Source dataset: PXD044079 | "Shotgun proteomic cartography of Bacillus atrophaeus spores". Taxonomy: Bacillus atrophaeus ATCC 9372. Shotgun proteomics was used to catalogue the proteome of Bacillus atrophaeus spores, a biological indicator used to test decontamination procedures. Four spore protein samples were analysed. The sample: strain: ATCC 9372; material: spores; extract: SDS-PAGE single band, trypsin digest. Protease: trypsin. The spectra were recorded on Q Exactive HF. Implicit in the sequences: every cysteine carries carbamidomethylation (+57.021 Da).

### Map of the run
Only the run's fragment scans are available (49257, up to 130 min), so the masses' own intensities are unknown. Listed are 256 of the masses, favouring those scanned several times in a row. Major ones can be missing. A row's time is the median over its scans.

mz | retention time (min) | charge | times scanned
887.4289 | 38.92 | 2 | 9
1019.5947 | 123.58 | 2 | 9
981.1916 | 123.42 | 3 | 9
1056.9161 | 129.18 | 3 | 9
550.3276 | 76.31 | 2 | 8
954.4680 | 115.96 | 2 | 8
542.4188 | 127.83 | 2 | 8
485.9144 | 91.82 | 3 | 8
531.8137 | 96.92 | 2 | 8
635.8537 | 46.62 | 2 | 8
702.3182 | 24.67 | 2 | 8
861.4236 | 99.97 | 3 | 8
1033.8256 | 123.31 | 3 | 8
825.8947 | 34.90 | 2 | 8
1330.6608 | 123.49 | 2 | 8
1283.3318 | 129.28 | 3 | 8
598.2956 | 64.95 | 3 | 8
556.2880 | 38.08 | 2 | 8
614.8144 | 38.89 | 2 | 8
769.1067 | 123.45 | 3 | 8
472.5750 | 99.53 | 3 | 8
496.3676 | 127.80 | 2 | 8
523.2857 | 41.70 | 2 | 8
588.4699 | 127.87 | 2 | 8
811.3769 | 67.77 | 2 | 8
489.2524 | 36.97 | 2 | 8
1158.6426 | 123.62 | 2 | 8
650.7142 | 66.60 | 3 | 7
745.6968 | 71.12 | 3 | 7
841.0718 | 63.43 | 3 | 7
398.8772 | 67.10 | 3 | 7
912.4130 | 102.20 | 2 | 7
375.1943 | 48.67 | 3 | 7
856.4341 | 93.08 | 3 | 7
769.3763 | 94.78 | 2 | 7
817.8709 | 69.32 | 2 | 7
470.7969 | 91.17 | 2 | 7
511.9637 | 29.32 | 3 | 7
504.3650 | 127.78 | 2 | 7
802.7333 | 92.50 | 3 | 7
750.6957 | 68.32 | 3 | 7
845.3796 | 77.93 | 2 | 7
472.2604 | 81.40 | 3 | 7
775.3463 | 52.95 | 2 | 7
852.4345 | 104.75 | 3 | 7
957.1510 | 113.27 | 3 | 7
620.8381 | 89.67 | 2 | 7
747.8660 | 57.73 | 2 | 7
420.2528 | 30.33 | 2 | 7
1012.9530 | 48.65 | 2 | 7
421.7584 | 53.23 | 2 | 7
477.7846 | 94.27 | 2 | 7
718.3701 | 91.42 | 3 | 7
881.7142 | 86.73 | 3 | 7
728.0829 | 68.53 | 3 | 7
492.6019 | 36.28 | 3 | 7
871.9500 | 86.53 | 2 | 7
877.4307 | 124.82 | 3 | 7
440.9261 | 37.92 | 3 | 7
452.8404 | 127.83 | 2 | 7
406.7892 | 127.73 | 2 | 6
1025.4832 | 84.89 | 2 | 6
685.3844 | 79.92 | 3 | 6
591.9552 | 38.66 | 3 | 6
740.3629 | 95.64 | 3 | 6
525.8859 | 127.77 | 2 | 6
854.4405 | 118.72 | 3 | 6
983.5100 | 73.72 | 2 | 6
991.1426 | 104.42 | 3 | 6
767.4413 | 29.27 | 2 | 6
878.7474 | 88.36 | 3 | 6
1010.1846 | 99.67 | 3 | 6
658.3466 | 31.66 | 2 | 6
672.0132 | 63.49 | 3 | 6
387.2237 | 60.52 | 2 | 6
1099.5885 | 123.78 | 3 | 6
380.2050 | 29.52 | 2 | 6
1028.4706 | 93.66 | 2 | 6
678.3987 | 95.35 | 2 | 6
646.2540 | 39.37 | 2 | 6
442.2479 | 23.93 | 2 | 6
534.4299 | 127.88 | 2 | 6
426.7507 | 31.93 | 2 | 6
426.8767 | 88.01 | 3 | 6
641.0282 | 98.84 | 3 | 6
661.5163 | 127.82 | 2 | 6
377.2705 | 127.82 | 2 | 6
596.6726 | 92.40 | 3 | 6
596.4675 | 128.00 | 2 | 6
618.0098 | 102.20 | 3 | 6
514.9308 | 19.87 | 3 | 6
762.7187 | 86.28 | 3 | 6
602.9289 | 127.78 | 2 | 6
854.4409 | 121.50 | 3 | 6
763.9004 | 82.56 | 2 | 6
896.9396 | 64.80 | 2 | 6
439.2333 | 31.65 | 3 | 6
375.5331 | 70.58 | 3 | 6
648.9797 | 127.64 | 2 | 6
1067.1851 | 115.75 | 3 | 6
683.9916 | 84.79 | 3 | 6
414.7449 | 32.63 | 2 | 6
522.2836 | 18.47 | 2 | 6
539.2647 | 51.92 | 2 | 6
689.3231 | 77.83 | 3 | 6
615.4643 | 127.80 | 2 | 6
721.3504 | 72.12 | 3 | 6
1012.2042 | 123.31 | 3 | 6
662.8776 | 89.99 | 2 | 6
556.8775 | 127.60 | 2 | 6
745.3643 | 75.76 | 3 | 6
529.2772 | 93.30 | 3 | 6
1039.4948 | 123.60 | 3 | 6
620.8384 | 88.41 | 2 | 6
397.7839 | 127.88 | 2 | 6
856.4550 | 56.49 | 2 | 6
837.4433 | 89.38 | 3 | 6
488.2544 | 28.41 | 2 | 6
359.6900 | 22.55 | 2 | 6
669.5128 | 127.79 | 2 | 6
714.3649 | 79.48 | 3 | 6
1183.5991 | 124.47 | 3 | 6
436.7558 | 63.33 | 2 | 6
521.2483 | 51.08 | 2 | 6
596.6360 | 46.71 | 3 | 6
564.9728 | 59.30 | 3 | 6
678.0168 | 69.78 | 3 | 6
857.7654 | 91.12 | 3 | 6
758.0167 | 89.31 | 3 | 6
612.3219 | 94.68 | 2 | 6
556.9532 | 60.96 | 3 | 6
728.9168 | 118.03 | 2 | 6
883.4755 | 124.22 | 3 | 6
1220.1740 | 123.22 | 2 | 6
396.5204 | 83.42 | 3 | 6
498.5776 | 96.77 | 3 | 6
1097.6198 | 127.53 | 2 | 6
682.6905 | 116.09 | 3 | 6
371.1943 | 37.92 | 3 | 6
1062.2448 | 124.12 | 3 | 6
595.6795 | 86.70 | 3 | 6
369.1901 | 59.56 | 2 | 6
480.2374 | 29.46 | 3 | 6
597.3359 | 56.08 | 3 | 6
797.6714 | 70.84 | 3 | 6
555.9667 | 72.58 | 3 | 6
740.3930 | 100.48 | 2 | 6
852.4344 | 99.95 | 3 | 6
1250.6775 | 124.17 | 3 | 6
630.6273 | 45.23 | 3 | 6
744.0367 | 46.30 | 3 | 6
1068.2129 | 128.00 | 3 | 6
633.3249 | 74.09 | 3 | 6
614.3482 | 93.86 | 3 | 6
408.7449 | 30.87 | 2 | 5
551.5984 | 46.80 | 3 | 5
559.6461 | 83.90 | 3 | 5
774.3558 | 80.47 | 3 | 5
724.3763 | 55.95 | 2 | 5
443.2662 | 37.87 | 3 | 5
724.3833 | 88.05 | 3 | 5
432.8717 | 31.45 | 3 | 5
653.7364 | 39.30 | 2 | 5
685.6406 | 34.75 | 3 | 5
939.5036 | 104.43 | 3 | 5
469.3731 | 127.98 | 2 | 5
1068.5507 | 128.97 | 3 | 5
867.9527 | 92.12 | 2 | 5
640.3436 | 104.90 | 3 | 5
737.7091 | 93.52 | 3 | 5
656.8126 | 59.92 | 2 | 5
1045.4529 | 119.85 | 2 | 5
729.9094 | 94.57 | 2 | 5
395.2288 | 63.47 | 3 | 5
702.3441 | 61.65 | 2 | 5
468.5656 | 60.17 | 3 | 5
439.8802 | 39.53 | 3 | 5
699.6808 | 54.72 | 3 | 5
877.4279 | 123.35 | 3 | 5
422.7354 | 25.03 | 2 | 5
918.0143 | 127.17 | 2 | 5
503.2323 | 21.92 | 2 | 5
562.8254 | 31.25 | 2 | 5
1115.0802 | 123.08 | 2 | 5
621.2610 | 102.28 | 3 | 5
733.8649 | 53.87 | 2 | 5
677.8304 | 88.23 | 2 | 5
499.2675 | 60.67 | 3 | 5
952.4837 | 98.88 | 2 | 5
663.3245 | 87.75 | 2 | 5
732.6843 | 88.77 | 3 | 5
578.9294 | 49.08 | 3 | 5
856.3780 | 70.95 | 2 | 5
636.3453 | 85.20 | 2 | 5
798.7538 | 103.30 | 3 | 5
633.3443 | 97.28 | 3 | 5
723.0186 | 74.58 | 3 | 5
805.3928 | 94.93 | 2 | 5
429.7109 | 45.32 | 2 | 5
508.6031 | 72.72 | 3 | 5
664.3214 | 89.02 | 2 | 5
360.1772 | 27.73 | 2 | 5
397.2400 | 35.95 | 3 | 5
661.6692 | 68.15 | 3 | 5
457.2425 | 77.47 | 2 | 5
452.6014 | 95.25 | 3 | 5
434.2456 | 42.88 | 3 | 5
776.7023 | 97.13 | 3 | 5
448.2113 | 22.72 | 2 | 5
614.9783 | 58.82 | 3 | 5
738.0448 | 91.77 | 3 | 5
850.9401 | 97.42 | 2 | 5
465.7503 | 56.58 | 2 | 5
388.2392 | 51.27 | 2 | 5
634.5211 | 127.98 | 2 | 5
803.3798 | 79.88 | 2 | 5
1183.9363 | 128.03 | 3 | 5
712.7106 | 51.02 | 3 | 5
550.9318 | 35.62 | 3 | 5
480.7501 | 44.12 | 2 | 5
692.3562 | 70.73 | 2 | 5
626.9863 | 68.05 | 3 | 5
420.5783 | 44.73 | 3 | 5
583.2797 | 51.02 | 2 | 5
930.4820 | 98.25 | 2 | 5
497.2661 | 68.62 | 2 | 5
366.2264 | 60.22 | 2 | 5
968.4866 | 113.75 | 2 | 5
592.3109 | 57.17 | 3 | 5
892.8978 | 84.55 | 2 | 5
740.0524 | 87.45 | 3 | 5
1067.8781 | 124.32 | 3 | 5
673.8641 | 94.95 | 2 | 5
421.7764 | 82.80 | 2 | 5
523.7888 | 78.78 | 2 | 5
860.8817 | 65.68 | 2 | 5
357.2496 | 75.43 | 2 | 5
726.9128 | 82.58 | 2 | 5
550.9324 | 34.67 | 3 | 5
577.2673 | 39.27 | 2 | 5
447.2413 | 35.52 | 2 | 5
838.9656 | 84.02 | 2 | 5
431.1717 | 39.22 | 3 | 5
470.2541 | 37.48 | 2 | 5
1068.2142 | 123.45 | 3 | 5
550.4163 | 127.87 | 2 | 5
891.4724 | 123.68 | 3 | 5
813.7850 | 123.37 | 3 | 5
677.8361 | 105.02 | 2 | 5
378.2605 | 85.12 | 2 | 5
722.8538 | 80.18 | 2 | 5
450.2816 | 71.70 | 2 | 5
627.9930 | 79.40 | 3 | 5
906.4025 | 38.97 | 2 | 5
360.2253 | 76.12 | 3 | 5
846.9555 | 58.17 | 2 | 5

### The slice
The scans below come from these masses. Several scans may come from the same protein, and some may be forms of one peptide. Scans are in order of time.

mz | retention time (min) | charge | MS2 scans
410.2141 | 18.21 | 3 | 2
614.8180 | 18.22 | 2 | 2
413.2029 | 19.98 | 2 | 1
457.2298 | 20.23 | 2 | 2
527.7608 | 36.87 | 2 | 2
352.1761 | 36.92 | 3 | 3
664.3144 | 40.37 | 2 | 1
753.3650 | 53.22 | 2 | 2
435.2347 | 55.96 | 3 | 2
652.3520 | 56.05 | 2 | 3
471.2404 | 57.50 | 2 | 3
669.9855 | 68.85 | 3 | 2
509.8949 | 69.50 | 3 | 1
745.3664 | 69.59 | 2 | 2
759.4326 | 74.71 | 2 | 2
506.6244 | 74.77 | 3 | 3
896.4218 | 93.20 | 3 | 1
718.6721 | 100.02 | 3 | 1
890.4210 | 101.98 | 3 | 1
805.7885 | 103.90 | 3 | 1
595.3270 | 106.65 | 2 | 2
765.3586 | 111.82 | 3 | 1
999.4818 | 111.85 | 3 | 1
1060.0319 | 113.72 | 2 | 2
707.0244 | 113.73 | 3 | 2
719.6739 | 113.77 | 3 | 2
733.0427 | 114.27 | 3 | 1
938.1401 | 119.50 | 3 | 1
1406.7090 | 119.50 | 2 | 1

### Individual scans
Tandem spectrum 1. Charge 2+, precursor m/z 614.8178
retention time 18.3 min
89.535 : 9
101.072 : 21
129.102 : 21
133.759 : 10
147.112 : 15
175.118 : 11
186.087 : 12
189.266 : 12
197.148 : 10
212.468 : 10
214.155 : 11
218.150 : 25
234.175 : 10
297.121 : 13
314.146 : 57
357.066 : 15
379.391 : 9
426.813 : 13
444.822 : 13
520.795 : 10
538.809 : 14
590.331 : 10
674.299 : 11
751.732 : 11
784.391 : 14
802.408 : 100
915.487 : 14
What each peak is: y1 +K at 147.11, y2 +A at 218.15, y5 +RSE at 590.33, y7 +PD at 802.41, y8 +L at 915.49, b2 +AN at 186.09, b3 +Q at 314.15, y1-18 at 129.10, y7-18 at 784.39, b3-17 at 297.12, Imm-Q at 101.07
Interpretation: ANQLPDRSEAK
Est. probability: 0.99

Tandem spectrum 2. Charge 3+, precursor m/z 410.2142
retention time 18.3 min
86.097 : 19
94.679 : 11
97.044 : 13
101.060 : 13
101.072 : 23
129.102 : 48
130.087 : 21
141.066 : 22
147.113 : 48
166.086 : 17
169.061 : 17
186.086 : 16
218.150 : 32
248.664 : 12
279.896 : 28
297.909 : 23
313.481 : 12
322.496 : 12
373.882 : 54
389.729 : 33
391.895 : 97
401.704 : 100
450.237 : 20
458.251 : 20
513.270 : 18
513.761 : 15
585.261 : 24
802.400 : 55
Same neutral mass as scan 1, at another charge and at about the same time. Recurring here: scan 1's b2, y1, y2 and y7.
What each peak is: y1 +K at 147.11, y2 +A at 218.15, y7 at 802.40, y7(2+) at 401.70, y8(2+) +L at 458.25, b2 +AN at 186.09, y1-18 at 129.10, y1-17 at 130.09, y9-18(2+) at 513.27, y9-17(2+) at 513.76, b2-17 at 169.06, int(PDRSE) at 585.26, Imm-L/I at 86.10, Imm-Q at 101.07
Interpretation: ANQLPDRSEAK
Est. probability: 0.99

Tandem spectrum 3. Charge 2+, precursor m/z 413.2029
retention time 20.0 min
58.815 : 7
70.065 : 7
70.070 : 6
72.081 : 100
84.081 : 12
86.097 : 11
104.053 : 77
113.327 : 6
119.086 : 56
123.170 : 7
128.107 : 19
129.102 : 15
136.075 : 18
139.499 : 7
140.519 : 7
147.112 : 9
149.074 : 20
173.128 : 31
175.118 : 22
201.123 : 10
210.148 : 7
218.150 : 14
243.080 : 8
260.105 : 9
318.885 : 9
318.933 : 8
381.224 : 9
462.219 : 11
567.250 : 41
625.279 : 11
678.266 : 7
What each peak is: y1 +K at 147.11, y2 +A at 218.15, y4 +DE at 462.22, y5 +Y at 625.28, b2 +VT at 201.12, y1-18 at 129.10, a2 at 173.13, Imm-V at 72.08, Imm-K-17 at 84.08, Imm-Y at 136.08
Interpretation: VTYDEAK
Est. probability: 0.99

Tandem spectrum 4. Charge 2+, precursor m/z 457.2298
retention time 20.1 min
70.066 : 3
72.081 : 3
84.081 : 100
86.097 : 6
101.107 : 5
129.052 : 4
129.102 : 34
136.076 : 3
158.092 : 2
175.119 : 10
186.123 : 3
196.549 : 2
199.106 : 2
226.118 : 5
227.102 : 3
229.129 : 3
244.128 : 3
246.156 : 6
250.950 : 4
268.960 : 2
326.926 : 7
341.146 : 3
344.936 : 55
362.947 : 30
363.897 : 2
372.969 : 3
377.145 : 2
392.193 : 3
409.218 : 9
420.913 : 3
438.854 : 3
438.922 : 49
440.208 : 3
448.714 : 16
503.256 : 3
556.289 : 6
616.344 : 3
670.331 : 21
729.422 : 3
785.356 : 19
What each peak is: y1 +R at 175.12, y2 +A at 246.16, y3 +Y at 409.22, y4 +F at 556.29, y5 +N at 670.33, y6 +D at 785.36, b2 +KD at 244.13, y1-17 at 158.09, y2-17 at 229.13, y3-17 at 392.19, b2-18 at 226.12, b2-17 at 227.10, b3-17 at 341.15, a1 at 101.11, prec-17(2+) at 448.71, int(DNF) at 377.15, Imm-K-17 at 84.08, Imm-Y at 136.08
Interpretation: KDNFYAR
Est. probability: 0.99

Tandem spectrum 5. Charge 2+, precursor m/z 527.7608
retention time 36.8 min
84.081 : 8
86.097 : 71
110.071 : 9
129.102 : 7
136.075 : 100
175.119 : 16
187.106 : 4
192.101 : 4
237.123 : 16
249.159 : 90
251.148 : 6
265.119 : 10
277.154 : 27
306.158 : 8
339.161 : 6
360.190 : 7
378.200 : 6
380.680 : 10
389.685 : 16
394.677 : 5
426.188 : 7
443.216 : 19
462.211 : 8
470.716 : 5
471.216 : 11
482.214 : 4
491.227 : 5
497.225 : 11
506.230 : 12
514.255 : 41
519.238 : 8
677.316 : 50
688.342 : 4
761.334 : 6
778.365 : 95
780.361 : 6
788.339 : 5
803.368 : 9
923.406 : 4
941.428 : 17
What each peak is: y1 +R at 175.12, y2 +M at 306.16, y3 +H at 443.22, y4 +A at 514.26, y5 +Y at 677.32, y5(2+) at 339.16, y6 +T at 778.37, y6(2+) at 389.69, y7 +Y at 941.43, y7(2+) at 471.22, b2 +LY at 277.15, b3 +T at 378.20, y3-17 at 426.19, y4-17 at 497.23, y6-17 at 761.33, y6-18(2+) at 380.68, y7-18(2+) at 462.21, b3-18 at 360.19, a2 at 249.16, int(YT-28) at 237.12, int(YT) at 265.12, Imm-L/I at 86.10, Imm-H at 110.07, Imm-Y at 136.08
Interpretation: LYTYAHMR
Est. probability: 0.99

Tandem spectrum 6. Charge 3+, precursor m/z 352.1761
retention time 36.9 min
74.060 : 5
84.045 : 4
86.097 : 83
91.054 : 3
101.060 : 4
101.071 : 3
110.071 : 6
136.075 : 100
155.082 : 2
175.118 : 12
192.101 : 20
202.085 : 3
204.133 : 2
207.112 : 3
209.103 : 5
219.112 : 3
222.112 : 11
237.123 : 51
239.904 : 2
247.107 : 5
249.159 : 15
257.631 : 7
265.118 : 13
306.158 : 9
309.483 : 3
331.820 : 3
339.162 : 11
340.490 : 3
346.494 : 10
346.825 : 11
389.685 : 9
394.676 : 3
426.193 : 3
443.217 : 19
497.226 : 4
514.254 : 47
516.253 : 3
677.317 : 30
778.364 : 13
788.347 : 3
Same neutral mass as scan 5, in a different charge state and at about the same time. The peaks in common include scan 5's y1, y2, y3, y4, y5, y5(2+), y6 and y6(2+).
What each peak is: y1 +R at 175.12, y2 +M at 306.16, y3 +H at 443.22, y3(2+) at 222.11, y4 +A at 514.25, y4(2+) at 257.63, y5 +Y at 677.32, y5(2+) at 339.16, y6 +T at 778.36, y6(2+) at 389.69, y3-17 at 426.19, y4-17 at 497.23, a2 at 249.16, int(AH) at 209.10, int(YT-28) at 237.12, int(YT-18) at 247.11, int(YT) at 265.12, Imm-T at 74.06, Imm-L/I at 86.10, Imm-H at 110.07, Imm-Y at 136.08
Interpretation: LYTYAHMR
Est. probability: 0.99

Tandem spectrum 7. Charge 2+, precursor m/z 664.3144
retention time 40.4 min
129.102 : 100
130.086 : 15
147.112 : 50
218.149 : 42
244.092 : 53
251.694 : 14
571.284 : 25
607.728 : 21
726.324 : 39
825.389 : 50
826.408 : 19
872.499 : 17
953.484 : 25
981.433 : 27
What each peak is: y1 +K at 147.11, y2 +A at 218.15, y6 at 726.32, y7 +V at 825.39, y8 +K at 953.48, y10(2+) +GM at 571.28, b3 +DAG at 244.09, b9 at 981.43, y1-18 at 129.10, y1-17 at 130.09
Interpretation: DAGMKVTYDEAK
Est. probability: 0.99

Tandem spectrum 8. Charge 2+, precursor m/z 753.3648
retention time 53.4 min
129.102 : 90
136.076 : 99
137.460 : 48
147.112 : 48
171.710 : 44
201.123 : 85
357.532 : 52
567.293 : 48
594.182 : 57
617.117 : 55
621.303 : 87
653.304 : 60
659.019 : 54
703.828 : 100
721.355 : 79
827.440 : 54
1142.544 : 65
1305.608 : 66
Relative to scan 3, the neutral mass is about 680.32 Da heavier. The peaks in common include scan 3's b2 and y1. Moved by the same mass: scan 3's y4 to 1142.54 (y9 here), y5 to 1305.61 (y10 here).
What each peak is: y1 +K at 147.11, y6 at 827.44, y9 +DEA at 1142.54, y10 +Y at 1305.61, y10(2+) at 653.30, y11(2+) +T at 703.83, b2 +VT at 201.12, y1-18 at 129.10, y10-64(2+) at 621.30, Imm-Y at 136.08
Interpretation: VTYDEAKEYM[Oxidation]LK
Est. probability: 0.90

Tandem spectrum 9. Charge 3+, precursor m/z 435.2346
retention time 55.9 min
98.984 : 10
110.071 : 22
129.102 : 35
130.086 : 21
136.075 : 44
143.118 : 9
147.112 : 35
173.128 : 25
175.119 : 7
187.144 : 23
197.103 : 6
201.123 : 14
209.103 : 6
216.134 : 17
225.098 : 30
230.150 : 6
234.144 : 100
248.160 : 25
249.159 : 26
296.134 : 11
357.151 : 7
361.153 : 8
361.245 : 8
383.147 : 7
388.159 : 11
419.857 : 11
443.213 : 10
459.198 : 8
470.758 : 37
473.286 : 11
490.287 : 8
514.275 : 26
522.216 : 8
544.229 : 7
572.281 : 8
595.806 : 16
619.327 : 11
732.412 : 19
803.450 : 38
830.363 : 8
What each peak is: y1 +K at 147.11, y2 +T at 248.16, y3 +I at 361.25, y4 +E at 490.29, y5 +E at 619.33, y6 +I at 732.41, y7 +A at 803.45, y8(2+) +H at 470.76, y9(2+) +S at 514.28, y10(2+) +Y at 595.81, b5 at 572.28, y1-18 at 129.10, y1-17 at 130.09, y2-18 at 230.15, a2 at 249.16, int(SH-28) at 197.10, int(HA) at 209.10, int(SH) at 225.10, int(SHA) at 296.13, int(YSH) at 388.16, int(AIEE) at 443.21, int(YSHA) at 459.20, Imm-H at 110.07, Imm-Y at 136.08
Interpretation: LYSHAIEEITK
Est. probability: 0.99

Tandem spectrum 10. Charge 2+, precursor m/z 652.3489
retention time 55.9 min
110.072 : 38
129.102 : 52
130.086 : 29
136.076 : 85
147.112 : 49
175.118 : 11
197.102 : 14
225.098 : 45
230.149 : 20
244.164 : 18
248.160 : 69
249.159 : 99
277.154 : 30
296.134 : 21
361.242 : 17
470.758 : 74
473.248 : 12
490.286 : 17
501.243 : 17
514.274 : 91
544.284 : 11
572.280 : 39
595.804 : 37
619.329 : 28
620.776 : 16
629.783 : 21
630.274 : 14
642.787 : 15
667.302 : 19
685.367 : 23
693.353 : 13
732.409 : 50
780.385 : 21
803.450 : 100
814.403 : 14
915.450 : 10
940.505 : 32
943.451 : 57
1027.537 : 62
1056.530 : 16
Same neutral mass as scan 9, in a different charge state and at about the same time. Shared peaks include scan 9's y3, y4, y5, y6, y7, y8(2+), y9(2+) and y10(2+).
What each peak is: y1 +K at 147.11, y2 +T at 248.16, y3 +I at 361.24, y4 +E at 490.29, y5 +E at 619.33, y6 +I at 732.41, y7 +A at 803.45, y8 +H at 940.51, y8(2+) at 470.76, y9 +S at 1027.54, y9(2+) at 514.27, y10(2+) +Y at 595.80, b2 +LY at 277.15, b4 +SH at 501.24, b5 +A at 572.28, b6 +I at 685.37, b7 +E at 814.40, b8 +E at 943.45, b9 +I at 1056.53, y1-18 at 129.10, y1-17 at 130.09, y2-18 at 230.15, a2 at 249.16, a4 at 473.25, a5 at 544.28, a8 at 915.45, int(SH-28) at 197.10, int(SH) at 225.10, int(SHA) at 296.13, Imm-H at 110.07, Imm-Y at 136.08
Interpretation: LYSHAIEEITK
Est. probability: 0.99

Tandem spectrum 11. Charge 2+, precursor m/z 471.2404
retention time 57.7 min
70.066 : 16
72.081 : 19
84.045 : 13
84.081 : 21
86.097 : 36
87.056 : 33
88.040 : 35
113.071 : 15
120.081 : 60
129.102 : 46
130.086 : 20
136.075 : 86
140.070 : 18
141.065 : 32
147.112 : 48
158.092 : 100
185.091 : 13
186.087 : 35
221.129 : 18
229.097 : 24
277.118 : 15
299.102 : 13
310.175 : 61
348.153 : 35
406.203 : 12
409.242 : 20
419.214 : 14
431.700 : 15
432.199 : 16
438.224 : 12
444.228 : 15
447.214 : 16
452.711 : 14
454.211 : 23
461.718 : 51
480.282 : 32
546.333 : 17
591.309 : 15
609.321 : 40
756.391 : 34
What each peak is: y1 +K at 147.11, y2 +Y at 310.18, y3 +V at 409.24, y4 +A at 480.28, y5 +E at 609.32, y6 +F at 756.39, b2 +NA at 186.09, y1-18 at 129.10, y1-17 at 130.09, y5-18 at 591.31, a1 at 87.06, a2 at 158.09, int(FE) at 277.12, int(AFE) at 348.15, Imm-V at 72.08, Imm-E-18 at 84.05, Imm-K-17 at 84.08, Imm-F at 120.08, Imm-Y at 136.08
Interpretation: NAFEAVYK
Est. probability: 0.99

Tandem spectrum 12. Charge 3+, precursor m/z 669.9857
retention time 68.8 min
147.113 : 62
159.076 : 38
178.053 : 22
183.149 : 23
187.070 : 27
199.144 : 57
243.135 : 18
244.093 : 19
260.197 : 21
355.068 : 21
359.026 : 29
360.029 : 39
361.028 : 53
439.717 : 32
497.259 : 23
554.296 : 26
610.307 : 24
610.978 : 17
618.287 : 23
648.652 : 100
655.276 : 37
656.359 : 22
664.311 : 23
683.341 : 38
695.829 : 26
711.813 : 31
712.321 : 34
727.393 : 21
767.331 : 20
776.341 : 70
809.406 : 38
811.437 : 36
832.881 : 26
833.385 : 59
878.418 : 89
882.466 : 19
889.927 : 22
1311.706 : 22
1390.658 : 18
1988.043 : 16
What each peak is: y1 +K at 147.11, y2 +L at 260.20, y4 +YM at 554.30, y5 +E at 683.34, y6 +K at 811.44, y7 +A at 882.47, y11 at 1390.66, y11(2+) at 695.83, y13(2+) +KV at 809.41, b2 +DA at 187.07, b3 +G at 244.09, b6 +M[Oxidation]KV at 618.29, y8-18(2+) at 497.26, a2 at 159.08, prec-64(3+) at 648.65, prec-17(3+) at 664.31
Interpretation: DAGM[Oxidation]KVTYDEAKEYMLK
Est. probability: 0.99

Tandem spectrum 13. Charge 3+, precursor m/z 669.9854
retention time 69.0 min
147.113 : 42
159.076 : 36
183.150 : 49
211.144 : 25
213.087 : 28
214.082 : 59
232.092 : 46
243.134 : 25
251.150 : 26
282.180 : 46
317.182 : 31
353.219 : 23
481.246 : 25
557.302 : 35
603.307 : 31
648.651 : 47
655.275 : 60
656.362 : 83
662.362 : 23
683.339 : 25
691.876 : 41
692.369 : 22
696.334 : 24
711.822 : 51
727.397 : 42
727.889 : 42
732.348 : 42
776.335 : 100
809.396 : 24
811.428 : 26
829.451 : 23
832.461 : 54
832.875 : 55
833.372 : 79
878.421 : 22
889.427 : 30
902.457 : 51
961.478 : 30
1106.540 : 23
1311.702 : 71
What each peak is: y1 +K at 147.11, y10(2+) at 655.28, y11(2+) +I at 711.82, y12(2+) +E at 776.34, y13(2+) +I at 832.88, y14(2+) +I at 889.43, b11 at 1311.70, b2-18 at 213.09, y13(2+) isotope at 833.37
Interpretation: ETIIEIPREETCETCK
Est. probability: 0.90

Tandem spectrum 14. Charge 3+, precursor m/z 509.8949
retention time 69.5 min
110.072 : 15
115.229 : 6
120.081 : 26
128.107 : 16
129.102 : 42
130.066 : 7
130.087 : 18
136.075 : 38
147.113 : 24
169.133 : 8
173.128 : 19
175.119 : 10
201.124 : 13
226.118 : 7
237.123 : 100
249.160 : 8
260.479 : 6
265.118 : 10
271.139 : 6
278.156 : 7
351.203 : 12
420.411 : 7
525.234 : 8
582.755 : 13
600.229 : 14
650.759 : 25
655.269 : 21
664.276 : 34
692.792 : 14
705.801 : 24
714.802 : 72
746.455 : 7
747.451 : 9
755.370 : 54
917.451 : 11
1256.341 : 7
What each peak is: y1 +K at 147.11, y8(2+) at 525.23, y9(2+) +D at 582.76, y10(2+) +Y at 664.28, y11(2+) +T at 714.80, b2 +VT at 201.12, y1-18 at 129.10, y1-17 at 130.09, y10-18(2+) at 655.27, y11-18(2+) at 705.80, a2 at 173.13, Imm-Y at 136.08
Interpretation: VTYDEAKEYMLK with a calcium ion in place of two protons (+37.947 Da); the site is not settled
Est. probability: 0.40

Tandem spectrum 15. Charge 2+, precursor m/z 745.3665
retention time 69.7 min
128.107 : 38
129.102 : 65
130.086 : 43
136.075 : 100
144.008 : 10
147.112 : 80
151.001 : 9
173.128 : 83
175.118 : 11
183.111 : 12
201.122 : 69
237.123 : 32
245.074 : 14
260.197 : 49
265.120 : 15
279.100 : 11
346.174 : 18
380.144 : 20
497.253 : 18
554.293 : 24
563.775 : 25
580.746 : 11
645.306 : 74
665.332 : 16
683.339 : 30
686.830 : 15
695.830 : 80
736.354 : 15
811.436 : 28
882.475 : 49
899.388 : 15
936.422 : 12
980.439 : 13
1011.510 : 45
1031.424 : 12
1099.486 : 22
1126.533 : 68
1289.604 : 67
Against scan 8, the neutral mass is about 16.00 Da lighter. The peaks in common include that scan's b2 and y1. Moved by the same mass, divided by the ion's charge: scan 8's y6 to 811.44, y9 to 1126.53, y10 to 1289.60, y10(2+) to 645.31, y11(2+) to 695.83.
What each peak is: y1 +K at 147.11, y2 +L at 260.20, y4 +YM at 554.29, y5 +E at 683.34, y6 +K at 811.44, y7 +A at 882.48, y8 +E at 1011.51, y9 +D at 1126.53, y9(2+) at 563.78, y10 +Y at 1289.60, y10(2+) at 645.31, y11(2+) +T at 695.83, b2 +VT at 201.12, b8 at 936.42, b9 +Y at 1099.49, y1-18 at 129.10, y1-17 at 130.09, y5-18 at 665.33, y8-18(2+) at 497.25, y11-18(2+) at 686.83, b2-18 at 183.11, b3-18 at 346.17, a2 at 173.13, prec-18(2+) at 736.35, int(TY-28) at 237.12, int(DE) at 245.07, int(TY) at 265.12, int(TYD) at 380.14, Imm-Y at 136.08
Interpretation: VTYDEAKEYMLK
Est. probability: 0.99

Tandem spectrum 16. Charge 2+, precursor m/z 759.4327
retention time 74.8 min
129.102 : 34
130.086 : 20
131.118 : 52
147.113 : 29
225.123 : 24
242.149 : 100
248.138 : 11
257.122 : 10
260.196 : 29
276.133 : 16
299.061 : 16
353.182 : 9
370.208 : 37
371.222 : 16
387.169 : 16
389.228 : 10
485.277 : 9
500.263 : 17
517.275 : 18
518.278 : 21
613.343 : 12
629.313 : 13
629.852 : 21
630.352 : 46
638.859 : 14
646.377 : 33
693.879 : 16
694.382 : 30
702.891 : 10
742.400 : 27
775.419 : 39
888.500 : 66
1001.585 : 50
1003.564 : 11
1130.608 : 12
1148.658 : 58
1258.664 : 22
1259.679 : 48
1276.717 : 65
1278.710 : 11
What each peak is: y1 +K at 147.11, y2 +L at 260.20, y4 +EE at 518.28, y5 +K at 646.38, y6 +E at 775.42, y7 +L at 888.50, y8 +L at 1001.59, y9 +F at 1148.66, y10 +Q at 1276.72, y10(2+) at 638.86, y11(2+) +Q at 702.89, b2 +LQ at 242.15, b3 +Q at 370.21, b4 +F at 517.28, b10 at 1258.66, y1-18 at 129.10, y1-17 at 130.09, y10-17 at 1259.68, y10-18(2+) at 629.85, y11-18(2+) at 693.88, y11-17(2+) at 694.38, b2-17 at 225.12, b3-17 at 353.18, int(QF-28) at 248.14, int(QQ) at 257.12, int(QF) at 276.13
Interpretation: LQQFLLEKEELK
Est. probability: 0.99

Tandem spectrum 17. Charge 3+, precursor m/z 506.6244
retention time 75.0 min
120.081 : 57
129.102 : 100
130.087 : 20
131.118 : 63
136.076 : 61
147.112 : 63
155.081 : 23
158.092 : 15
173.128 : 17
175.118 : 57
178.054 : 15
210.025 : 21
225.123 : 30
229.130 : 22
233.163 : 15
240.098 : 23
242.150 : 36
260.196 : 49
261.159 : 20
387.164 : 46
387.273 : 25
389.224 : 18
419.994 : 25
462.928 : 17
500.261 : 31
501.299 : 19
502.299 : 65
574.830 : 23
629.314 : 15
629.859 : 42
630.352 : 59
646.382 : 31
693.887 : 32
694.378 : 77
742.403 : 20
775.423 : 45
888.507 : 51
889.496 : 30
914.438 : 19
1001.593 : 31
Same neutral mass as scan 16, in a different charge state and at about the same time. Recurring here: that scan's b2, y1, y2, y5, y6, y7 and y8.
What each peak is: y1 +K at 147.11, y2 +L at 260.20, y5 +KEE at 646.38, y6 +E at 775.42, y7 +L at 888.51, y8 +L at 1001.59, y8(2+) at 501.30, y9(2+) +F at 574.83, b2 +LQ at 242.15, b5 +QFL at 630.35, y1-18 at 129.10, y1-17 at 130.09, y10-18(2+) at 629.86, y11-18(2+) at 693.89, y11-17(2+) at 694.38, b2-17 at 225.12, int(FL-28) at 233.16, int(FL) at 261.16, int(QFLL) at 502.30, Imm-F at 120.08
Interpretation: LQQFLLEKEELK
Est. probability: 0.99

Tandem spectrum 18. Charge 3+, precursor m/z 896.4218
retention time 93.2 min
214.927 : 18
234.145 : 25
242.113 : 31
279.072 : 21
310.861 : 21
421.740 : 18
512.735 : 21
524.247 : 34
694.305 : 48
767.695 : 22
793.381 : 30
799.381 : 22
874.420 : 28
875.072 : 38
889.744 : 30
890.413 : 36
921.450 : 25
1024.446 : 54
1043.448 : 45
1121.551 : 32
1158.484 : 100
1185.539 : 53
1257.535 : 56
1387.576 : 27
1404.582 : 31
What each peak is: y6 at 793.38, y7 +Q at 921.45, y9 +TY at 1185.54, b5 at 524.25, b10 at 1024.45, b10(2+) at 512.74, b13 +YEA at 1387.58, b13(2+) at 694.31, y9-64 at 1121.55, prec-64(3+) at 874.42, prec-18(3+) at 889.74
Interpretation: GTLDHSADNLYEALTYQDKVM[Oxidation]ER selected as M+2
Est. probability: 0.90

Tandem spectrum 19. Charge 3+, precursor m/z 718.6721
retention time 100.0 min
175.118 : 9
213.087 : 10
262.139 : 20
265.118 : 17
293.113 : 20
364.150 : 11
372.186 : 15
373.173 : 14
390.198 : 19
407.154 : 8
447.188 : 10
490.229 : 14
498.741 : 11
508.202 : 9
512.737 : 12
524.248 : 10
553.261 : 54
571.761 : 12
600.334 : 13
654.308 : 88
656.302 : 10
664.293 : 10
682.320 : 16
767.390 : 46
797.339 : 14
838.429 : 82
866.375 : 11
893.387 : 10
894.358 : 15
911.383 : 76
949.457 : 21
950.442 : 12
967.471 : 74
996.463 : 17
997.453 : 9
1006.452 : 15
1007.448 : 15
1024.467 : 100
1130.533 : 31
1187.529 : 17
What each peak is: y2 +DK at 262.14, y3 +Q at 390.20, y4 +Y at 553.26, y5 +T at 654.31, y6 +L at 767.39, y7 +A at 838.43, y8 +E at 967.47, y9 +Y at 1130.53, b5 at 524.25, b7 +SA at 682.32, b8 +D at 797.34, b9 +N at 911.38, b10 +L at 1024.47, b10(2+) at 512.74, b11 +Y at 1187.53, y3-18 at 372.19, y3-17 at 373.17, y8-18 at 949.46, y8-17 at 950.44, b9-17 at 894.36, b9-18(2+) at 447.19, b10-18 at 1006.45, b10-17 at 1007.45, int(TY) at 265.12, int(YE) at 293.11, int(YEA) at 364.15, int(YQD) at 407.15, int(TYQD) at 508.20
Interpretation: GTLDHSADNLYEALTYQDK
Est. probability: 0.99

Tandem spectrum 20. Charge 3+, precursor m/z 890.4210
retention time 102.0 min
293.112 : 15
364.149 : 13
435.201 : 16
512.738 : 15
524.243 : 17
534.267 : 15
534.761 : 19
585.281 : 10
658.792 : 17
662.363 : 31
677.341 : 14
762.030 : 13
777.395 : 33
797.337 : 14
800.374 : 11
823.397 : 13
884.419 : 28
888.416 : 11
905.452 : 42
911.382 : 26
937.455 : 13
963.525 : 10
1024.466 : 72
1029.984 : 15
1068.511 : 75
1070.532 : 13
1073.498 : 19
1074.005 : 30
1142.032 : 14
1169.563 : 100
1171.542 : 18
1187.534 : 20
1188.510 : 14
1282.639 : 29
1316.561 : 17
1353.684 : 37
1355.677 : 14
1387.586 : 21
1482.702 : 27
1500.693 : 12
Against scan 19, the neutral mass is about 515.25 Da heavier. Shared peaks include that scan's b5, b8, b9, b10, b10(2+) and b11. Moved by the same mass: scan 19's y2 to 777.40 (y6 here), y3 to 905.45 (y7 here), y4 to 1068.51 (y8 here), y5 to 1169.56 (y9 here), y6 to 1282.64 (y10 here).
What each peak is: y3 +MER at 435.20, y4 +V at 534.27, y5 +K at 662.36, y6 +D at 777.40, y7 +Q at 905.45, y8 +Y at 1068.51, y8(2+) at 534.76, y9 +T at 1169.56, y9(2+) at 585.28, y10 +L at 1282.64, y11 +A at 1353.68, y11(2+) at 677.34, y12 +E at 1482.70, y13(2+) +Y at 823.40, y17(2+) at 1029.98, y18(2+) +S at 1073.50, y19(2+) +H at 1142.03, b5 at 524.24, b8 +SAD at 797.34, b9 +N at 911.38, b10 +L at 1024.47, b10(2+) at 512.74, b11 +Y at 1187.53, b12 +E at 1316.56, b12(2+) at 658.79, b13 +A at 1387.59, b14 +L at 1500.69, y7-17 at 888.42, prec-18(3+) at 884.42, int(YE) at 293.11, int(YEA) at 364.15, y18(2+) isotope at 1074.01
Interpretation: GTLDHSADNLYEALTYQDKVMER
Est. probability: 0.99

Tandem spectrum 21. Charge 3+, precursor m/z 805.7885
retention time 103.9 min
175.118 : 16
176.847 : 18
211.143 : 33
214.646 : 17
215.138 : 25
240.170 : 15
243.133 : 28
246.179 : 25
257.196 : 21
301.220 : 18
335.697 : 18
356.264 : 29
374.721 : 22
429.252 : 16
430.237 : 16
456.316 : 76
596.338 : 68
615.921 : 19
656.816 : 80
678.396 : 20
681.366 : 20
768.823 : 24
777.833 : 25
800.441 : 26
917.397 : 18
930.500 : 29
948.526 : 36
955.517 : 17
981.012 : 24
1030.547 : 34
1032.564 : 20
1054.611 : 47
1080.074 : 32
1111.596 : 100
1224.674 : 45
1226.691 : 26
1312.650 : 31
What each peak is: y2 +VK at 246.18, y4 +PL at 456.32, y8 at 948.53, y9 +Y at 1111.60, y10 +I at 1224.67, y11(2+) +H at 681.37, y17(2+) at 1030.55, y18(2+) +V at 1080.07, b2 +KK at 257.20, b3 +V at 356.26, b9 at 1054.61, b10(2+) +H at 596.34, b2-17 at 240.17, int(PL) at 211.14, int(LE-28) at 215.14, int(LE) at 243.13
Interpretation: KKVLELDEVHIYDLYTPLVK
Est. probability: 0.90

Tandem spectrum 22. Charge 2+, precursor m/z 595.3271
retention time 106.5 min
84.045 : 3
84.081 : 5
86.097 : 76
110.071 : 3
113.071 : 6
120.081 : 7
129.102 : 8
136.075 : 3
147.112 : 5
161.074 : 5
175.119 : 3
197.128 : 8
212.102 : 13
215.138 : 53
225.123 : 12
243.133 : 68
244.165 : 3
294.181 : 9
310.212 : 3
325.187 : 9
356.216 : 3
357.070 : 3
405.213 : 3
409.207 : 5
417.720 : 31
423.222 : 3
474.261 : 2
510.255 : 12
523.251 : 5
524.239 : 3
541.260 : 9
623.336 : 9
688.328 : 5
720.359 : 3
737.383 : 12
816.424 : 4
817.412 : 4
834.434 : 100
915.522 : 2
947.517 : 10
What each peak is: y1 +K at 147.11, y2 +F at 294.18, y3 +E at 423.22, y4 +S at 510.26, y5 +L at 623.34, y6 +N at 737.38, y7 +P at 834.43, y7(2+) at 417.72, y8 +I at 947.52, y8(2+) at 474.26, b2 +EL at 243.13, b3 +I at 356.22, y1-18 at 129.10, y3-18 at 405.21, y6-17 at 720.36, y7-18 at 816.42, y7-17 at 817.41, y7-17(2+) at 409.21, b2-18 at 225.12, a2 at 215.14, int(PN) at 212.10, int(IPN) at 325.19, int(PNLSE) at 541.26, int(PNLSEF) at 688.33, Imm-E-18 at 84.05, Imm-K-17 at 84.08, Imm-L/I at 86.10, Imm-F at 120.08
Interpretation: ELIPNLSEFK
Est. probability: 0.99

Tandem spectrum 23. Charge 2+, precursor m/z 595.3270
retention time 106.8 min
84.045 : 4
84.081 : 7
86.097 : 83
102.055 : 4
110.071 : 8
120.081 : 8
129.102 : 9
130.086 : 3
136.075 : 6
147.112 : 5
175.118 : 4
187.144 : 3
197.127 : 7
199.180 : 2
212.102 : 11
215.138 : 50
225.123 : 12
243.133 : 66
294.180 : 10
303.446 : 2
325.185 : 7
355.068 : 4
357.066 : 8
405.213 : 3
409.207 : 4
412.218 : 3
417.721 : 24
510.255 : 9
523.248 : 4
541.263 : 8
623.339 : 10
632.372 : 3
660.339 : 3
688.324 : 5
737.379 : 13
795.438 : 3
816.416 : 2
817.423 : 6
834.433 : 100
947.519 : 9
The same precursor as scan 22 and at about the same time. The peaks in common include that scan's y1, y2, y4, y5, y6, y7, y7(2+) and y8.
What each peak is: y1 +K at 147.11, y2 +F at 294.18, y4 +SE at 510.26, y5 +L at 623.34, y6 +N at 737.38, y7 +P at 834.43, y7(2+) at 417.72, y8 +I at 947.52, b2 +EL at 243.13, y1-18 at 129.10, y1-17 at 130.09, y3-18 at 405.21, y7-18 at 816.42, y7-17(2+) at 409.21, b2-18 at 225.12, a1 at 102.06, a2 at 215.14, int(PN) at 212.10, int(IPN) at 325.19, int(PNLS) at 412.22, int(PNLSE) at 541.26, int(PNLSEF) at 688.32, Imm-E-18 at 84.05, Imm-K-17 at 84.08, Imm-L/I at 86.10, Imm-F at 120.08
Interpretation: ELIPNLSEFK
Est. probability: 0.99

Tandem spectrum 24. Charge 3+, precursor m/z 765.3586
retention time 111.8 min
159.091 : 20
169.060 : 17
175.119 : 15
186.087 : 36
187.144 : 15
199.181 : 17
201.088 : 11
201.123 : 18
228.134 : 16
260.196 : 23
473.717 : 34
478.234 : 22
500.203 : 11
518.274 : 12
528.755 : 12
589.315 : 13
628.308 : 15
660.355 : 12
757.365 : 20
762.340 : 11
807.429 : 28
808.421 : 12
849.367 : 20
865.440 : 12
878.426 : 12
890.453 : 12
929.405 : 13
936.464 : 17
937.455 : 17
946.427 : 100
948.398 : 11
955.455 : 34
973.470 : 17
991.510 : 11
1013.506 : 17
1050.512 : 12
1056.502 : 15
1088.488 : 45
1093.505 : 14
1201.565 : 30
What each peak is: y4 at 518.27, y6 +DE at 762.34, y7 +S at 849.37, y8 +P at 946.43, y8(2+) at 473.72, y9 +F at 1093.51, b2 +AE at 201.09, b8 at 973.47, b9 +D at 1088.49, b10 +I at 1201.57, y8-17 at 929.41, b8-18 at 955.46, b8-18(2+) at 478.23, Imm-W at 159.09
Interpretation: AEDTWKLEDIFPSDEAWNK
Est. probability: 0.90

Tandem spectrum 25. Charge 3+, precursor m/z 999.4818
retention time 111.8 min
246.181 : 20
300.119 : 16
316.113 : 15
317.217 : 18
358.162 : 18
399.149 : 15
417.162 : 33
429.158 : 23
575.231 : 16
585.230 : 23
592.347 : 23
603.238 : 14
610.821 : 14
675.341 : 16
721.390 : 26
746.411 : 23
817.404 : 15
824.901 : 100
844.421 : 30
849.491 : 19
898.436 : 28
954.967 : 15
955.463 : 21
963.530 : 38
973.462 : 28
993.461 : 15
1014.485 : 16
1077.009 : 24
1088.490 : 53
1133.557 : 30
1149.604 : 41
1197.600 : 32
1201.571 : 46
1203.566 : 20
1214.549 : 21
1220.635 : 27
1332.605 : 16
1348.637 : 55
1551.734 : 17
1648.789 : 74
Relative to scan 24, this peptide measures about 702.37 Da heavier. Shared peaks include that scan's b8, b9 and b10. Moved by the same mass, divided by the ion's charge: scan 24's y4 to 1220.64 (y10 here), y7 to 1551.73 (y13 here), y8 to 1648.79 (y14 here), y8(2+) to 824.90 (y14(2+) here).
What each peak is: y2 +VK at 246.18, y3 +A at 317.22, y5 +FQ at 592.35, y6 +E at 721.39, y7 +K at 849.49, y8 +N at 963.53, y9 +W at 1149.60, y10 +A at 1220.64, y10(2+) at 610.82, y11(2+) +E at 675.34, y13 +SD at 1551.73, y14 +P at 1648.79, y14(2+) at 824.90, y15(2+) +F at 898.44, y16(2+) +I at 954.97, y18(2+) +ED at 1077.01, y19(2+) +L at 1133.56, y20(2+) +K at 1197.60, b3 +AED at 316.11, b4 +T at 417.16, b5 +W at 603.24, b7 +KL at 844.42, b8 +E at 973.46, b9 +D at 1088.49, b10 +I at 1201.57, b11 +F at 1348.64, b4-18 at 399.15, b5-18 at 585.23, b8-18 at 955.46, prec-18(3+) at 993.46, int(PSD) at 300.12, int(LED) at 358.16, int(PSDE) at 429.16
Interpretation: AEDTWKLEDIFPSDEAWNKEFQAVK
Est. probability: 0.99

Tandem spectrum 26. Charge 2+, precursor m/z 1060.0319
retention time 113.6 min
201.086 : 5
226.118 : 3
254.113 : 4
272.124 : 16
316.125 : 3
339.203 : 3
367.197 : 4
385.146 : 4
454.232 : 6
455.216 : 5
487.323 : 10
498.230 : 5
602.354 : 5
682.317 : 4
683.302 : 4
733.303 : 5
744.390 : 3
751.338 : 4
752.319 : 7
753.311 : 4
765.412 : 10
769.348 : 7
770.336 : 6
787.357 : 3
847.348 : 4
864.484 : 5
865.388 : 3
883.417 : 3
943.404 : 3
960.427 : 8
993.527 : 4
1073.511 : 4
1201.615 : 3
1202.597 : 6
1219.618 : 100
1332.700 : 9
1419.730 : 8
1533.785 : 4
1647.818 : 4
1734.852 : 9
What each peak is: y4 at 487.32, y5 +D at 602.35, y6 +Y at 765.41, y7 +V at 864.48, y8 +E at 993.53, y10 +PE at 1219.62, y11 +I at 1332.70, y12 +S at 1419.73, y13 +N at 1533.79, y14 +N at 1647.82, y15 +S at 1734.85, b2 +EA at 201.09, b3 +A at 272.12, b8 at 787.36, y10-18 at 1201.62, y10-17 at 1202.60, b3-18 at 254.11, b4-18 at 367.20, b5-18 at 454.23, b7-18 at 682.32, b7-17 at 683.30, b8-18 at 769.35, b8-17 at 770.34, b9-17 at 883.42, int(SNN) at 316.13, int(PEEV) at 455.22, int(PEEVYD) at 733.30
Interpretation: EAALSNNSIPEEVYDNLIK
Est. probability: 0.99

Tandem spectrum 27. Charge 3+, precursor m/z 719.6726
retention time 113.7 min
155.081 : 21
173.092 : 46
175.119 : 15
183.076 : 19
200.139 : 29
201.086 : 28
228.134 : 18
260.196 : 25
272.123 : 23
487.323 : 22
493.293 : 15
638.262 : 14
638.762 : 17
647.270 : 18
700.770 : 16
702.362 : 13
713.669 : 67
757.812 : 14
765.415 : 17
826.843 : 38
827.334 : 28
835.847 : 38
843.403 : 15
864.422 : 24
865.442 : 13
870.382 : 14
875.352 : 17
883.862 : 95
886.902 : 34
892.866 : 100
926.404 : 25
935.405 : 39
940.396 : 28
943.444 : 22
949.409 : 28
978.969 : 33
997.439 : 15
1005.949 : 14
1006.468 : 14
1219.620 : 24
What each peak is: y2 +IK at 260.20, y4 +NL at 487.32, y6 +YD at 765.42, y15(2+) at 886.90, y16(2+) +L at 943.44, y17(2+) +A at 978.97, b2 +EA at 201.09, b3 +A at 272.12, b2-18 at 183.08, a2 at 173.09, prec-18(3+) at 713.67
Interpretation: EAALSNNSIPEEVYDNLIK, carrying a calcium ion in place of two protons (+37.947 Da) at an undetermined site
Est. probability: 0.40

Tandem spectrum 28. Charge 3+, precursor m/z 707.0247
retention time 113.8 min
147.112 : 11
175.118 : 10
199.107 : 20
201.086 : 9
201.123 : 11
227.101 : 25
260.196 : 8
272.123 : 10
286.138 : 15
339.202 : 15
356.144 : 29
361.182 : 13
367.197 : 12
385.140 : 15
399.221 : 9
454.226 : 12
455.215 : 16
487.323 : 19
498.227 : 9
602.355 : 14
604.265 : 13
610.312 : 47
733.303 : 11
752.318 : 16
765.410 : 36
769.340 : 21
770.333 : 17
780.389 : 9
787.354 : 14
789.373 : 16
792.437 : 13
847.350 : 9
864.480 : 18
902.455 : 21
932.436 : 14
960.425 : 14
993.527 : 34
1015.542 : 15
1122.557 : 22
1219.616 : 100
The same neutral mass as scan 26, at another charge and at about the same time. Shared peaks include that scan's b2, b3, b8, y4, y6, y7, y8 and y10.
What each peak is: y1 +K at 147.11, y2 +I at 260.20, y4 +NL at 487.32, y6 +YD at 765.41, y7 +V at 864.48, y8 +E at 993.53, y9 +E at 1122.56, y10 +P at 1219.62, y10(2+) at 610.31, b2 +EA at 201.09, b3 +A at 272.12, b8 at 787.35, b4-18 at 367.20, b5-18 at 454.23, b8-18 at 769.34, b8-17 at 770.33, int(PE-28) at 199.11, int(LS) at 201.12, int(PE) at 227.10, int(PEE) at 356.14, int(PEEV) at 455.22, int(PEEVYD) at 733.30
Interpretation: EAALSNNSIPEEVYDNLIK
Est. probability: 0.99

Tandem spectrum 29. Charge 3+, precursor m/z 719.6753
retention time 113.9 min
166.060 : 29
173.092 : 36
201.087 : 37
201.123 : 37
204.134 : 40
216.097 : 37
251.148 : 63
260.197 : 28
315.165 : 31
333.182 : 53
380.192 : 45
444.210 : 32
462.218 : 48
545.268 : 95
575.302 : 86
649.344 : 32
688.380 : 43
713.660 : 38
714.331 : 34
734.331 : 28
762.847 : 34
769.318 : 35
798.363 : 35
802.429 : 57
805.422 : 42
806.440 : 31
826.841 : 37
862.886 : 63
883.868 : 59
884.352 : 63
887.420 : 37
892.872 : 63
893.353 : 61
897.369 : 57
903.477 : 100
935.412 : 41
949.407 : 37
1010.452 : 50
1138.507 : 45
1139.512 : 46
What each peak is: nothing assigned
Interpretation: none found

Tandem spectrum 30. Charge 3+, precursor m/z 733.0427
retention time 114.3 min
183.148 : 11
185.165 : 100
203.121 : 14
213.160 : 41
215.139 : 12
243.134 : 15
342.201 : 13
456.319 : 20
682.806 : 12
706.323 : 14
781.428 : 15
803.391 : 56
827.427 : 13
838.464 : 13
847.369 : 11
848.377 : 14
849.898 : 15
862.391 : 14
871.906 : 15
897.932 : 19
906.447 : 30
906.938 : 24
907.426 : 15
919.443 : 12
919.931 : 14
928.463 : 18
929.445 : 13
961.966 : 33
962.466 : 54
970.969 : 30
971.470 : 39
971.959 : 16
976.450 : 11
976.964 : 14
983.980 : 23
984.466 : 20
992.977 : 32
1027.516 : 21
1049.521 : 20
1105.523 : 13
What each peak is: y4 at 456.32, y15(2+) at 928.46, y16(2+) +E at 992.98, y17(2+) +L at 1049.52, b2 +VL at 213.16, b3 +E at 342.20, b11(2+) at 682.81, b15(2+) at 919.93, y16-18(2+) at 983.98, y16-17(2+) at 984.47, b14-18(2+) at 862.39, a2 at 185.17
Interpretation: VLELDEVHIYDLYTPLVK with a calcium ion in place of two protons (+37.947 Da); the site is not settled
Est. probability: 0.40

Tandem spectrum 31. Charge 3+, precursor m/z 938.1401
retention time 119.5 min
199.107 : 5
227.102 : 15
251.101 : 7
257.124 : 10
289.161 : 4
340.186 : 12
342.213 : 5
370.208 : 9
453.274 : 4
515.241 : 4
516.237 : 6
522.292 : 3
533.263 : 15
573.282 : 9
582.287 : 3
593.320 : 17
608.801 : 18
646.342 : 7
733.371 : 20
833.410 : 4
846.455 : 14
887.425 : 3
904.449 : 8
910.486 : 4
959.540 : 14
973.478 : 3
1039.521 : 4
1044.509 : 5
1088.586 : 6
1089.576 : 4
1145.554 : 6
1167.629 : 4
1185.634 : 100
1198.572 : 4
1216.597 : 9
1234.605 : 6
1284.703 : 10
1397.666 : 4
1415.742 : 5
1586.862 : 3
What each peak is: y5 at 646.34, y6 +S at 733.37, y7 +L at 846.46, y8 +I at 959.54, y9 +E at 1088.59, y10 +P at 1185.63, y10(2+) at 593.32, y11 +V at 1284.70, y12 +M at 1415.74, b3 +AAN at 257.12, b4 +L at 370.21, b8 at 833.41, b9 +A at 904.45, b13 at 1234.61, b14 +Y at 1397.67, y4-18 at 515.24, y10-18 at 1167.63, b9-17 at 887.43, b10-18 at 973.48, b11-18 at 1044.51, b12-18 at 1145.55, b13-18 at 1216.60, a4 at 342.21, int(PE-28) at 199.11, int(PE) at 227.10, int(PEI) at 340.19
Interpretation: AANLYTQAASATAYMVPEILSIQEEK
Est. probability: 0.99

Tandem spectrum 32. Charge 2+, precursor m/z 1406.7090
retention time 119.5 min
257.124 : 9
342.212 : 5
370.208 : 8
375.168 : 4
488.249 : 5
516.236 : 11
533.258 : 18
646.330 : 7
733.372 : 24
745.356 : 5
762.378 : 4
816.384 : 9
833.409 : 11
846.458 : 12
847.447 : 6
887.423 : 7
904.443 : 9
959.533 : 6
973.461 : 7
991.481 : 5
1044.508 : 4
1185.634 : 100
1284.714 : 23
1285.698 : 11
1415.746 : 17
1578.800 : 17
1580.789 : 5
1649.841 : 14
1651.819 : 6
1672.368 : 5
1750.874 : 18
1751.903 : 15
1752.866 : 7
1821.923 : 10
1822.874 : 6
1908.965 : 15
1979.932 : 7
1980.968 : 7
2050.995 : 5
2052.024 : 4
The same neutral mass as scan 31, at another charge and at about the same time. The peaks in common include that scan's b9, y5, y6, y7, y8, y10, y11 and y12.
What each peak is: y4 at 533.26, y5 +I at 646.33, y6 +S at 733.37, y7 +L at 846.46, y8 +I at 959.53, y10 +PE at 1185.63, y11 +V at 1284.71, y12 +M at 1415.75, y13 +Y at 1578.80, y14 +A at 1649.84, y15 +T at 1750.87, y16 +A at 1821.92, y17 +S at 1908.97, b3 +AAN at 257.12, b4 +L at 370.21, b7 +YTQ at 762.38, b8 +A at 833.41, b9 +A at 904.44, b10 +S at 991.48, b5-17 at 516.24, b7-17 at 745.36, b8-17 at 816.38, b9-17 at 887.42, b10-18 at 973.46, b11-18 at 1044.51, a4 at 342.21
Interpretation: AANLYTQAASATAYMVPEILSIQEEK
Est. probability: 0.99

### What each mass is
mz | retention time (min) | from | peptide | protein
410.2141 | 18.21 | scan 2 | ANQLPDRSEAK | Oligopeptidase F (A0ABM5LV82)
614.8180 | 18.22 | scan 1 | ANQLPDRSEAK | Oligopeptidase F (A0ABM5LV82)
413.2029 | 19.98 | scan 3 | VTYDEAK | Oligopeptidase F (A0ABM5LV82)
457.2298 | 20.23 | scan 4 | KDNFYAR | Oligopeptidase F (A0ABM5LV82)
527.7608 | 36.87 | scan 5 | LYTYAHMR | Oligopeptidase F (A0ABM5LV82)
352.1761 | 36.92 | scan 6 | LYTYAHMR | Oligopeptidase F (A0ABM5LV82)
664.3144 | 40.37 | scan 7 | DAGMKVTYDEAK | Oligopeptidase F (A0ABM5LV82)
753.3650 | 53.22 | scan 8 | VTYDEAKEYM[Oxidation]LK | Oligopeptidase F (A0ABM5LV82)
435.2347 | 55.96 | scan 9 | LYSHAIEEITK | Oligopeptidase F (A0ABM5LV82)
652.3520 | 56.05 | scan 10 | LYSHAIEEITK | Oligopeptidase F (A0ABM5LV82)
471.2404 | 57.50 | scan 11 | NAFEAVYK | Oligopeptidase F (A0ABM5LV82)
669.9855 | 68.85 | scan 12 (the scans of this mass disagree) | DAGM[Oxidation]KVTYDEAKEYMLK | Oligopeptidase F (A0ABM5LV82)
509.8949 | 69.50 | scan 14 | VTYDEAKEYMLK and a calcium ion in place of two protons (+37.947 Da), position not fixed by the fragments (only a guess) | Oligopeptidase F (A0ABM5LV82), if the peptide is right
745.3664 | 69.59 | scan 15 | VTYDEAKEYMLK | Oligopeptidase F (A0ABM5LV82)
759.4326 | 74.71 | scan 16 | LQQFLLEKEELK | Oligopeptidase F (A0ABM5LV82)
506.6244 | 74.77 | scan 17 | LQQFLLEKEELK | Oligopeptidase F (A0ABM5LV82)
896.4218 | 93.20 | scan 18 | GTLDHSADNLYEALTYQDKVM[Oxidation]ER selected as M+2 | Oligopeptidase F (A0ABM5LV82)
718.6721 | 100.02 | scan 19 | GTLDHSADNLYEALTYQDK | Oligopeptidase F (A0ABM5LV82)
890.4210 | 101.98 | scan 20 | GTLDHSADNLYEALTYQDKVMER | Oligopeptidase F (A0ABM5LV82)
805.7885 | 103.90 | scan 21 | KKVLELDEVHIYDLYTPLVK | Oligopeptidase F (A0ABM5LV82)
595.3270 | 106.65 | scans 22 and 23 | ELIPNLSEFK | Oligopeptidase F (A0ABM5LV82)
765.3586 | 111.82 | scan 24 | AEDTWKLEDIFPSDEAWNK | Oligopeptidase F (A0ABM5LV82)
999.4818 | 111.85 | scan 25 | AEDTWKLEDIFPSDEAWNKEFQAVK | Oligopeptidase F (A0ABM5LV82)
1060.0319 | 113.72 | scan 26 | EAALSNNSIPEEVYDNLIK | Oligopeptidase F (A0ABM5LV82)
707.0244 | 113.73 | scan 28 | EAALSNNSIPEEVYDNLIK | Oligopeptidase F (A0ABM5LV82)
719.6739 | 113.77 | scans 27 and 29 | EAALSNNSIPEEVYDNLIK with a calcium ion in place of two protons (+37.947 Da) (unlocalised) (only a guess) | Oligopeptidase F (A0ABM5LV82), if the peptide is right
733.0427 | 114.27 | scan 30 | VLELDEVHIYDLYTPLVK, carrying a calcium ion in place of two protons (+37.947 Da) at an undetermined site (only a guess) | Oligopeptidase F (A0ABM5LV82), if the peptide is right
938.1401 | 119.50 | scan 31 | AANLYTQAASATAYMVPEILSIQEEK | Oligopeptidase F (A0ABM5LV82)
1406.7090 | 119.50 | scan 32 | AANLYTQAASATAYMVPEILSIQEEK | Oligopeptidase F (A0ABM5LV82)

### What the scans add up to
- Scans 1, 2, 3, 4, 5, 6, 7, 8, 9, 10, 11, 12, 15, 16, 17, 18, 19, 20, 21, 22, 23, 24, 25, 26, 28, 31 and 32: 18 peptides of Oligopeptidase F (BATR1942_03410, A0ABM5LV82). These scans cover residues 68-136, 140-147, 164-212, 282-289, 308-314, 323-341 and 358-394 of its 670 residues. Scans 14, 27 and 30 may belong here too.